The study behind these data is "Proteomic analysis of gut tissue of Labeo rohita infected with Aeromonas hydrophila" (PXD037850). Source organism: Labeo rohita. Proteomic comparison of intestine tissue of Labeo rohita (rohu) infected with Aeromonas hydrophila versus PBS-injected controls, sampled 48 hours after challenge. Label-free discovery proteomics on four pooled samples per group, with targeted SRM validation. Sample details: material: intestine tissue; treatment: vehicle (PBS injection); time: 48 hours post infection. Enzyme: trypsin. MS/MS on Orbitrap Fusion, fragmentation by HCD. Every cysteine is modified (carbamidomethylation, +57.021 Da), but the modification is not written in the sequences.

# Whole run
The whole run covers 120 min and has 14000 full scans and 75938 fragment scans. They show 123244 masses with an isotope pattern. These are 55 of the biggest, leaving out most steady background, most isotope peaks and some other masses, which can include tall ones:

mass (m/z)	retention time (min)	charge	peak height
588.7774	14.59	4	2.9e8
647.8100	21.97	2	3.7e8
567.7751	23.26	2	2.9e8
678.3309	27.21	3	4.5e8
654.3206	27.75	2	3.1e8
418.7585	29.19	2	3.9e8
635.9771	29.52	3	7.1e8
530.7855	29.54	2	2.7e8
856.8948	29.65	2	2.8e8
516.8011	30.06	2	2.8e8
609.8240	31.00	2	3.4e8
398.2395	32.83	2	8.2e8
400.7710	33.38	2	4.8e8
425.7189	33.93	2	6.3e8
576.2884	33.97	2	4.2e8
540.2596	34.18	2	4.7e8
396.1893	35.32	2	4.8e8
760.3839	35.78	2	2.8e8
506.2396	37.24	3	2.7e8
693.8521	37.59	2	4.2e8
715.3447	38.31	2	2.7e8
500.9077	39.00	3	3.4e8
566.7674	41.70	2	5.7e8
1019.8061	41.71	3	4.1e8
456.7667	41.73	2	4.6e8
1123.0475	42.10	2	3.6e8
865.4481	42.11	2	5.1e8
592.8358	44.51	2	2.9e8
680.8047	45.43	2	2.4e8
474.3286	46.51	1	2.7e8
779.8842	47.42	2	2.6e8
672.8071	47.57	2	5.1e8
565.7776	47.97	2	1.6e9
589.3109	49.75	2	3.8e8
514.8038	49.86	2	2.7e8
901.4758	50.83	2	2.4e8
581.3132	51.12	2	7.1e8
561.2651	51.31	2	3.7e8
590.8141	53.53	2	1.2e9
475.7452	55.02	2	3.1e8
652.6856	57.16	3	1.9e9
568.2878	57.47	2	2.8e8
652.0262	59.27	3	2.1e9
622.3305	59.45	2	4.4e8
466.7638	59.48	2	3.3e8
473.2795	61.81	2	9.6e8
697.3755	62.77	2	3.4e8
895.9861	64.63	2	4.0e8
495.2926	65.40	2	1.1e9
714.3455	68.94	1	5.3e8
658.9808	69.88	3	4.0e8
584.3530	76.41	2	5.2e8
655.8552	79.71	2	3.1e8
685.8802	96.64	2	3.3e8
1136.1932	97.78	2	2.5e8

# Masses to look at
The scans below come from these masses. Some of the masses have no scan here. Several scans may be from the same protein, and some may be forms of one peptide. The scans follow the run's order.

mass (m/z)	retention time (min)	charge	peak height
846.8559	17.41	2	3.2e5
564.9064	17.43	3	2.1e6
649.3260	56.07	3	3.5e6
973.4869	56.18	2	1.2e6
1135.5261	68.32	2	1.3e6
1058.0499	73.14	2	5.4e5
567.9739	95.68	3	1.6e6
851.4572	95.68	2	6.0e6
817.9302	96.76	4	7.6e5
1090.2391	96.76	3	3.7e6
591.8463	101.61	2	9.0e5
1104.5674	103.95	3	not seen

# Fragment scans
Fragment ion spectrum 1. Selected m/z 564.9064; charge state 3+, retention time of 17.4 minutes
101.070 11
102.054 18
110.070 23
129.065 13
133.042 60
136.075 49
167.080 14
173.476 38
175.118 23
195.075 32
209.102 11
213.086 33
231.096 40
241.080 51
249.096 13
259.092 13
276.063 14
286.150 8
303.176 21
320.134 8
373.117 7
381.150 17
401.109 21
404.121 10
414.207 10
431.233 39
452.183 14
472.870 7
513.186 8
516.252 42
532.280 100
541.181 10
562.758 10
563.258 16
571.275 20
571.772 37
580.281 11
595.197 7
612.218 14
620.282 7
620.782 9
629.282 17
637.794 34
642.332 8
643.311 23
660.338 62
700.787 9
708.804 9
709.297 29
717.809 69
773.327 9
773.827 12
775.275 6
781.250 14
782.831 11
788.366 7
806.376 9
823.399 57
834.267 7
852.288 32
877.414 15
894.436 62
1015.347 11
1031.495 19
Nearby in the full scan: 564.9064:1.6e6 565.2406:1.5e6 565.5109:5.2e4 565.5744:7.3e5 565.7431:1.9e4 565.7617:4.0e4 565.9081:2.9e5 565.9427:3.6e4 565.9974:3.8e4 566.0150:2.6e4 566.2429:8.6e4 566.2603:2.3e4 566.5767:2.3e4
Suggested sequence: EECDQHAYQTQQR (confidence 99%)
Identified fragments: imm Q at 101.070, a(1) at 102.054, imm H at 110.070, imm C(cam) at 133.042, imm Y at 136.075, y(1) at 175.118, int. HA at 209.102, a(2) at 231.096, b(2)-H2O at 241.080, b(2) at 259.092, int. CD at 276.063, y(2)-NH3 at 286.150, y(2) at 303.176, int. DQH at 381.150, b(3)-H2O at 401.109, int. CDQ at 404.121, y(3)-NH3 at 414.207, y(3) at 431.233, int. DQHA at 452.183, y(8)++ at 516.252, y(4) at 532.280, int. CDQH at 541.181, y(9)-H2O++ at 571.275, y(9)-NH3++ at 571.772, y(9)++ at 580.281, y(10)-NH3++ at 629.282, y(10)++ at 637.794, y(5)-H2O at 642.332, y(5)-NH3 at 643.311, y(5) at 660.338, y(11)-H2O++ at 708.804, y(11)-NH3++ at 709.297, y(11)++ at 717.809, y(12)-H2O++ at 773.327, y(12)-H2O++ M+1 at 773.827, b(6)-H2O at 781.250, y(6)-NH3 at 806.376, y(6) at 823.399, b(7)-H2O at 852.288, y(7)-NH3 at 877.414, y(7) at 894.436, b(8)-H2O at 1015.347, y(8) at 1031.495

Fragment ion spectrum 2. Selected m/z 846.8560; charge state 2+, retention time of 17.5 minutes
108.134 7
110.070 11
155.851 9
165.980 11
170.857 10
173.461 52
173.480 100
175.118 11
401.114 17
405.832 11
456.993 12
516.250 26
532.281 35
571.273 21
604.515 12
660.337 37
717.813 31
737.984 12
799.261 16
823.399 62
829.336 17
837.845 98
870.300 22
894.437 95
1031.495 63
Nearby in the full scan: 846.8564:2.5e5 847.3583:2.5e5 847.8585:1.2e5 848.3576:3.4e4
Same neutral mass as scan 1, in a different charge state and at about the same time. The peaks in common include that scan's y(1), y(4), y(5), y(6), y(7), y(8), y(8)++ and y(11)++.
Suggested sequence: EECDQHAYQTQQR (confidence 99%)
Identified fragments: imm H at 110.070, y(1) at 175.118, b(3)-H2O at 401.114, y(8)++ at 516.250, y(4) at 532.281, y(9)-H2O++ at 571.273, y(5) at 660.337, y(11)++ at 717.813, b(6) at 799.261, y(6) at 823.399, precursor-H2O++ at 837.845, b(7) at 870.300, y(7) at 894.437, y(8) at 1031.495

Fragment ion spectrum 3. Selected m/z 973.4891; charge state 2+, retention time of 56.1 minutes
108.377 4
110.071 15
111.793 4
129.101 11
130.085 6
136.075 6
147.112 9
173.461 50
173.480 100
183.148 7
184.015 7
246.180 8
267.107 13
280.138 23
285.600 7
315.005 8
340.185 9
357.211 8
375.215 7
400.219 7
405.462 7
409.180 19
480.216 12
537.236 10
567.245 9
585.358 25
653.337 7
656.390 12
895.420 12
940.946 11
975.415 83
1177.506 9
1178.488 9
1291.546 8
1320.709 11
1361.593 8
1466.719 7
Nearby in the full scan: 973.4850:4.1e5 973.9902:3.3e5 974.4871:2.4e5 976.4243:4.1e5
Suggested sequence: AAHEAGYYNAEIAPIEVK (confidence 99%)
Identified fragments: imm H at 110.071, y(1)-H2O at 129.101, y(1)-NH3 at 130.085, imm Y at 136.075, y(1) at 147.112, y(2) at 246.180, b(3) at 280.138, int. PIE at 340.185, y(3)-H2O at 357.211, y(3) at 375.215, b(4) at 409.180, b(5) at 480.216, b(6) at 537.236, y(5) at 585.358, y(6) at 656.390, b(13) at 1361.593, y(13) at 1466.719

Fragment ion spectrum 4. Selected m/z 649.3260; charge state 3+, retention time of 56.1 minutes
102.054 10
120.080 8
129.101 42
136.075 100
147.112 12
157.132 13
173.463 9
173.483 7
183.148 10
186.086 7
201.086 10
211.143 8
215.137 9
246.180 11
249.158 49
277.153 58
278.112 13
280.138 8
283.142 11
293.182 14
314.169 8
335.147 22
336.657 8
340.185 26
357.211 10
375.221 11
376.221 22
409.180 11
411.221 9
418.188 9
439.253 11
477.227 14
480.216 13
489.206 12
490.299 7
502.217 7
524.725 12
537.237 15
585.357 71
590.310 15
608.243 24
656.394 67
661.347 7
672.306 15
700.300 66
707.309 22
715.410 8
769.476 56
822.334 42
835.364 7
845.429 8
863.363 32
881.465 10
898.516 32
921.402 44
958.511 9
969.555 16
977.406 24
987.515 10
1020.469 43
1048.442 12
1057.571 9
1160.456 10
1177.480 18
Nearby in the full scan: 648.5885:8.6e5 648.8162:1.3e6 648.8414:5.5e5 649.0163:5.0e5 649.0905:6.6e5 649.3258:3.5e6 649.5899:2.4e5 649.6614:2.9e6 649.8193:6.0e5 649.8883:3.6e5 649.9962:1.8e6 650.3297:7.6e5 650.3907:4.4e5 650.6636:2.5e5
Same neutral mass as scan 3, at another charge and at about the same time. Recurring here: that scan's b(4), b(5), b(6), y(1), y(2), y(3), y(5) and y(6).
Suggested sequence: AAHEAGYYNAEIAPIEVK (confidence 99%)
Identified fragments: imm E at 102.054, y(1)-H2O at 129.101, imm Y at 136.075, y(1) at 147.112, int. PI-CO at 183.148, int. NA at 186.086, int. EA at 201.086, int. PI at 211.143, y(2) at 246.180, int. YN at 278.112, b(3) at 280.138, y(5)++ at 293.182, int. AEI at 314.169, int. PIE at 340.185, y(3)-H2O at 357.211, y(3) at 375.221, b(4) at 409.180, int. EIAP at 411.221, int. PIEV at 439.253, b(5) at 480.216, b(9)++ at 489.206, b(10)++ at 524.725, b(6) at 537.237, y(5) at 585.357, y(6) at 656.394, b(13)-H2O++ at 672.306, b(7) at 700.300, y(7) at 769.476, a(8) at 835.364, b(8) at 863.363, y(8) at 898.516, y(9) at 969.555, b(9) at 977.406, b(10) at 1048.442, b(11)-NH3 at 1160.456, b(11) at 1177.480

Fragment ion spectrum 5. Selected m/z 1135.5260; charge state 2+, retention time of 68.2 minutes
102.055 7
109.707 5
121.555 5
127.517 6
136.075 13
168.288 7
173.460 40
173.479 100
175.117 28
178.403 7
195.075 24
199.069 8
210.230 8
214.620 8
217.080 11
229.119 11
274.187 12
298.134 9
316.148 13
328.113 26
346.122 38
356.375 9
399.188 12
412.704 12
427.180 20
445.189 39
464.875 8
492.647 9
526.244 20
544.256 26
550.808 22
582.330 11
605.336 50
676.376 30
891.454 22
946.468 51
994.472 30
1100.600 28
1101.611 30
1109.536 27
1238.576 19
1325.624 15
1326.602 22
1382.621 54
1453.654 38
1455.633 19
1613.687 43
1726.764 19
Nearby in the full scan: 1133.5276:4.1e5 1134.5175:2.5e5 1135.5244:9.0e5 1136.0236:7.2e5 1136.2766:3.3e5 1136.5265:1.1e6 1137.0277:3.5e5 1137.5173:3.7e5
Suggested sequence: ESEVVLCAGSESMSQAPYAVR (confidence 99%)
Identified fragments: a(1) at 102.055, imm Y at 136.075, y(1) at 175.117, b(2)-H2O at 199.069, b(2) at 217.080, y(2) at 274.187, int. SEV at 316.148, b(3)-H2O at 328.113, b(3) at 346.122, b(4)-H2O at 427.180, b(4) at 445.189, b(5)-H2O at 526.244, b(5) at 544.256, y(5) at 605.336, y(6) at 676.376, y(8) at 891.454, y(10) at 1109.536, y(11) at 1238.576, y(12) at 1325.624, y(13) at 1382.621, y(14) at 1453.654, y(15) at 1613.687, y(16) at 1726.764

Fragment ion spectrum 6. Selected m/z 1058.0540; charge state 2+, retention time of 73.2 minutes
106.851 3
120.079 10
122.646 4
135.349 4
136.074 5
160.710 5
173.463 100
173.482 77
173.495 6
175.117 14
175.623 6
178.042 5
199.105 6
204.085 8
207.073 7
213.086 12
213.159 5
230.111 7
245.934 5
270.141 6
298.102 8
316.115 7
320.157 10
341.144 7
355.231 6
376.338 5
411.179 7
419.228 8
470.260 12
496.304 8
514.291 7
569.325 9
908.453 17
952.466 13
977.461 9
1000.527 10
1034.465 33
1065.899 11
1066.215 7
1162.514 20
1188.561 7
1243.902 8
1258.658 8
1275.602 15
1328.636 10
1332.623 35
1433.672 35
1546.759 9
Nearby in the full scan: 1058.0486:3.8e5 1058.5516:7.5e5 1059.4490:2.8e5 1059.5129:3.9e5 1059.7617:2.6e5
Suggested sequence: LVSPTALTGLQGSEGDTEALR (confidence 99%)
Identified fragments: y(1) at 175.117, b(2) at 213.159, int. PTA at 270.141, y(4)-H2O at 470.260, b(6) at 569.325, y(18)++ at 908.453, y(9) at 977.461, y(10) at 1034.465, y(11) at 1162.514, y(12) at 1275.602, y(13) at 1332.623, y(14) at 1433.672, y(15) at 1546.759

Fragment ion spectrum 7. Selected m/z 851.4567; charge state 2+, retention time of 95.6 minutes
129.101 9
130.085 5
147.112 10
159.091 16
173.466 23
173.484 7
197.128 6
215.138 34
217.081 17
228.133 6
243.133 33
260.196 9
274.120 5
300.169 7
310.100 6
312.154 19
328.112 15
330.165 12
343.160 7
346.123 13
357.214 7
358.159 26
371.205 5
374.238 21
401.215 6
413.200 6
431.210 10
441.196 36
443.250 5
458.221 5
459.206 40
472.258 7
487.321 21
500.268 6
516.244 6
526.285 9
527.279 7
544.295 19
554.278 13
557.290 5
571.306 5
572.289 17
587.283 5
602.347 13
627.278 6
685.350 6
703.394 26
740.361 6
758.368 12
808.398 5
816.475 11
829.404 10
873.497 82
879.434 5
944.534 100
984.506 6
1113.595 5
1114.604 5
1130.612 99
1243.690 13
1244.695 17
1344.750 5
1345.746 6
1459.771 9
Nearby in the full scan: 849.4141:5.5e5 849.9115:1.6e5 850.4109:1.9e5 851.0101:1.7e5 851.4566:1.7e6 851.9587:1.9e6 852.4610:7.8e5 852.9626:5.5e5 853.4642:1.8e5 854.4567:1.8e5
Suggested sequence: LEDTLWAGLTDLNIK (confidence 99%)
Identified fragments: y(1)-H2O at 129.101, y(1)-NH3 at 130.085, y(1) at 147.112, imm W at 159.091, a(2) at 215.138, int. DT at 217.081, int. LN at 228.133, b(2) at 243.133, y(2) at 260.196, int. LW at 300.169, int. EDT-H2O at 328.112, a(3) at 330.165, int. DLN at 343.160, int. EDT at 346.123, y(3)-NH3 at 357.214, b(3) at 358.159, int. LWA at 371.205, y(3) at 374.238, int. TLW at 401.215, a(4) at 431.210, b(4)-H2O at 441.196, int. LTDL at 443.250, b(4) at 459.206, y(4) at 487.321, int. DTLW at 516.244, a(5) at 544.295, b(5)-H2O at 554.278, b(5) at 572.289, y(5) at 602.347, y(6) at 703.394, b(6)-H2O at 740.361, b(6) at 758.368, y(7) at 816.475, b(7) at 829.404, y(8) at 873.497, y(9) at 944.534, y(10)-NH3 at 1113.595, y(10)-NH3 M+1 at 1114.604, y(10) at 1130.612, y(11) at 1243.690, y(11) M+1 at 1244.695, y(12) at 1344.750, y(12) M+1 at 1345.746, y(13) at 1459.771

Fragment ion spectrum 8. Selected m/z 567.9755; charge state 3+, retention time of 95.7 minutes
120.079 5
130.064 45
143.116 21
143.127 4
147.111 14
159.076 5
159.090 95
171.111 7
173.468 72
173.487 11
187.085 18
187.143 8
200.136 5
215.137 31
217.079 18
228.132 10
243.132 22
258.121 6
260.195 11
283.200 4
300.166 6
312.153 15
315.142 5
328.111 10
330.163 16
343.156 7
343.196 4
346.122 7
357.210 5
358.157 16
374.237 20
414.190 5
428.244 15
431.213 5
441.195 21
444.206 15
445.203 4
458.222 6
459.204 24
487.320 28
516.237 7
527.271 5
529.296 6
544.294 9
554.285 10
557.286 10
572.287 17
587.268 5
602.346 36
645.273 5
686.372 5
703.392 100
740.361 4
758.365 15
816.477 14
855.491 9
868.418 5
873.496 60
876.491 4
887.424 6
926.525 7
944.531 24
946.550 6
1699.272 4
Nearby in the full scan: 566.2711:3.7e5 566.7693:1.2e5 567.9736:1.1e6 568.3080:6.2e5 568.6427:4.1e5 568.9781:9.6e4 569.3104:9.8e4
Same neutral mass as scan 7, at another charge and at about the same time. Recurring here: scan 7's y(2), y(3), y(4), y(5), y(6), y(7), y(8) and y(9).
Suggested sequence: LEDTLWAGLTDLNIK (confidence 99%)
Identified fragments: int. GL-CO at 143.116, y(1) at 147.111, imm W at 159.090, int. GL at 171.111, int. LN-CO at 200.136, a(2) at 215.137, int. DT at 217.079, int. LN at 228.132, b(2) at 243.132, int. WA at 258.121, y(2) at 260.195, int. LW at 300.166, int. WAG at 315.142, int. EDT-H2O at 328.111, a(3) at 330.163, int. DLN at 343.156, y(6)-H2O++ at 343.196, int. EDT at 346.122, y(3)-NH3 at 357.210, b(3) at 358.157, y(3) at 374.237, y(8)-H2O++ at 428.244, a(4) at 431.213, b(4)-H2O at 441.195, int. TDLN at 444.206, b(4) at 459.204, y(4) at 487.320, int. DTLW at 516.237, a(5) at 544.294, b(5) at 572.287, y(5) at 602.346, y(6)-NH3 at 686.372, y(6) at 703.392, b(6)-H2O at 740.361, b(6) at 758.365, y(7) at 816.477, y(8)-H2O at 855.491, b(8)-H2O at 868.418, y(8) at 873.496, y(9)-H2O at 926.525, y(9) at 944.531

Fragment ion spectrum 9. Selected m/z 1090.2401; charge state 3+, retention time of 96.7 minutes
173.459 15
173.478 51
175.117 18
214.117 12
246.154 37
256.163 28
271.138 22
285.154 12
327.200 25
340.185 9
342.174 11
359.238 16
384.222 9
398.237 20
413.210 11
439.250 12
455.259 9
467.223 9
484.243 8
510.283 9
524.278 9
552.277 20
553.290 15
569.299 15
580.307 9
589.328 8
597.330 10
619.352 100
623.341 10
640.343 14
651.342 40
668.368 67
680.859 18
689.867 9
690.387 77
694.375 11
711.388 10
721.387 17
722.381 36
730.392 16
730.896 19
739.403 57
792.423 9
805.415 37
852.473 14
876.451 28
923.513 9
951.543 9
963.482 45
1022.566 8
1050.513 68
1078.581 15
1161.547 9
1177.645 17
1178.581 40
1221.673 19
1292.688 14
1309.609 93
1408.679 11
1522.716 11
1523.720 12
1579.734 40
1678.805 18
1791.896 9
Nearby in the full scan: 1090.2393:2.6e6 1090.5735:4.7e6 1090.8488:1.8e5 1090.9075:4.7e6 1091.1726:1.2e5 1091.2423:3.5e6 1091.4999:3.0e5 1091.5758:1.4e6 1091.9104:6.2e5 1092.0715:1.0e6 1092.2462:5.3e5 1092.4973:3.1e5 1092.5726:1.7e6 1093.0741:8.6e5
Suggested sequence: AALAAGNVAPELVNSVIVGNVMQSSADAPYIAR (confidence 99%)
Identified fragments: y(1) at 175.117, int. NV at 214.117, y(2) at 246.154, b(3) at 256.163, int. GNV at 271.138, int. NVA at 285.154, b(4) at 327.200, int. PEL at 340.185, int. AGNV at 342.174, y(3) at 359.238, int. IVGN at 384.222, b(5) at 398.237, int. PELV at 439.250, b(6) at 455.259, b(7)-NH3 at 552.277, int. PELVN at 553.290, b(7) at 569.299, y(5) at 619.352, b(8)-NH3 at 651.342, b(8) at 668.368, y(6) at 690.387, b(9)-H2O at 721.387, b(9)-NH3 at 722.381, b(9) at 739.403, y(7) at 805.415, y(8) at 876.451, y(9) at 963.482, y(10) at 1050.513, b(12) at 1078.581, y(11)-NH3 at 1161.547, b(13) at 1177.645, y(12) at 1309.609, y(13) at 1408.679, y(14) at 1522.716, y(14) M+1 at 1523.720, y(15) at 1579.734, y(16) at 1678.805, y(17) at 1791.896

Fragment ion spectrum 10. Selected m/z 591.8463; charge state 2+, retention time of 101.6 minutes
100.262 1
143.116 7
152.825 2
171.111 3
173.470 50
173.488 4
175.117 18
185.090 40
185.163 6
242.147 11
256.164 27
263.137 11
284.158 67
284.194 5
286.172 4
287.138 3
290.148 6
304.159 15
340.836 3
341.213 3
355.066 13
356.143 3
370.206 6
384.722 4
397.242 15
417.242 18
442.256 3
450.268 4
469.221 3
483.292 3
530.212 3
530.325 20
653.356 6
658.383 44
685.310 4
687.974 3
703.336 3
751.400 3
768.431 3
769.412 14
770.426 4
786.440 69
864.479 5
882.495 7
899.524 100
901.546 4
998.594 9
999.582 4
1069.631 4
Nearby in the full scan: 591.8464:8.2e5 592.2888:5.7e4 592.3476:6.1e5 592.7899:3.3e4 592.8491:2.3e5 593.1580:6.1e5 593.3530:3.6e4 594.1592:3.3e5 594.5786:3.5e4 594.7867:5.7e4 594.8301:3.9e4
Suggested sequence: [+42.0106]-AAVLQQILER (confidence 99%)
Identified fragments: int. AV-CO at 143.116, int. AV at 171.111, y(1) at 175.117, b(2) at 185.090, int. LQ at 242.147, a(3) at 256.164, b(3) at 284.158, int. AVL at 284.194, y(2) at 304.159, int. VLQ at 341.213, int. LQQ at 370.206, y(6)-H2O++ at 384.722, b(4) at 397.242, y(3) at 417.242, y(7)++ at 450.268, int. LQQI at 483.292, y(4) at 530.325, b(6) at 653.356, y(5) at 658.383, y(6)-H2O at 768.431, y(6)-NH3 at 769.412, y(6) at 786.440, y(7)-NH3 at 882.495, y(7) at 899.524, y(8) at 998.594, y(9) at 1069.631

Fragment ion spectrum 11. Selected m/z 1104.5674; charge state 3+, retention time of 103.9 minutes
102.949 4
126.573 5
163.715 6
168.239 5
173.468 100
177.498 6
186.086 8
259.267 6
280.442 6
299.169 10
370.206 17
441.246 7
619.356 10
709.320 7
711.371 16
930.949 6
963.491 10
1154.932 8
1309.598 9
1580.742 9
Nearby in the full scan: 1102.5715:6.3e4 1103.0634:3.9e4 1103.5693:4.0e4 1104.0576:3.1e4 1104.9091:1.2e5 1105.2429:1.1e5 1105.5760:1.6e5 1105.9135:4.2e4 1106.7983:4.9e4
Suggested sequence: [+43.0058]-AALAAGNVAPELVNSVIVGNVMQSSADAPYIAR (confidence 40%); alternatively another sequence or form (confidence 60%)
Identified fragments: b(2) at 186.086, b(3) at 299.169, b(4) at 370.206, b(5) at 441.246, y(5) at 619.356, b(8) at 711.371, y(9) at 963.491, y(12) at 1309.598

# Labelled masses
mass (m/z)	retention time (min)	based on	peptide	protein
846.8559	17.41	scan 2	EECDQHAYQTQQR	Large ribosomal subunit protein eL6 (A0A498NHY4)
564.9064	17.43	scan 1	EECDQHAYQTQQR	Large ribosomal subunit protein eL6 (A0A498NHY4)
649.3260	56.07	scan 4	AAHEAGYYNAEIAPIEVK	Large ribosomal subunit protein eL6 (A0A498NHY4)
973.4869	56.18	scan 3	AAHEAGYYNAEIAPIEVK	Large ribosomal subunit protein eL6 (A0A498NHY4)
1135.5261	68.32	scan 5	ESEVVLCAGSESMSQAPYAVR	Large ribosomal subunit protein eL6 (A0A498NHY4)
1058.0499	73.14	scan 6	LVSPTALTGLQGSEGDTEALR	Nucleoprotein TPR (A0A498LDV6)
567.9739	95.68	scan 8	LEDTLWAGLTDLNIK	Large ribosomal subunit protein eL6 (A0A498NHY4)
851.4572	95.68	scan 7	LEDTLWAGLTDLNIK	Large ribosomal subunit protein eL6 (A0A498NHY4)
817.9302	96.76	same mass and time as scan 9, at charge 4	AALAAGNVAPELVNSVIVGNVMQSSADAPYIAR	Large ribosomal subunit protein eL6 (A0A498NHY4)
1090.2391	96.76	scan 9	AALAAGNVAPELVNSVIVGNVMQSSADAPYIAR	Large ribosomal subunit protein eL6 (A0A498NHY4)
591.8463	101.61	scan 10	[+42.0106]-AAVLQQILER	Nucleoprotein TPR (A0A498LDV6)
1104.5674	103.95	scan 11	[+43.0058]-AALAAGNVAPELVNSVIVGNVMQSSADAPYIAR (only a guess)	Large ribosomal subunit protein eL6 (A0A498NHY4), if the peptide is right

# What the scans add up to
- Scans 1, 2, 3, 4, 5, 7, 8 and 9: 5 peptides of Large ribosomal subunit protein eL6 (ROHU_016959, A0A498NHY4). These scans cover residues 39-71, 110-130, 144-158, 177-189 and 192-209 of its 649 residues. Scan 11 may belong here too.
- Scans 6 and 10: 2 peptides of Nucleoprotein TPR (ROHU_035532, A0A498LDV6). These scans cover residues 2-11 and 912-932 of its 2237 residues.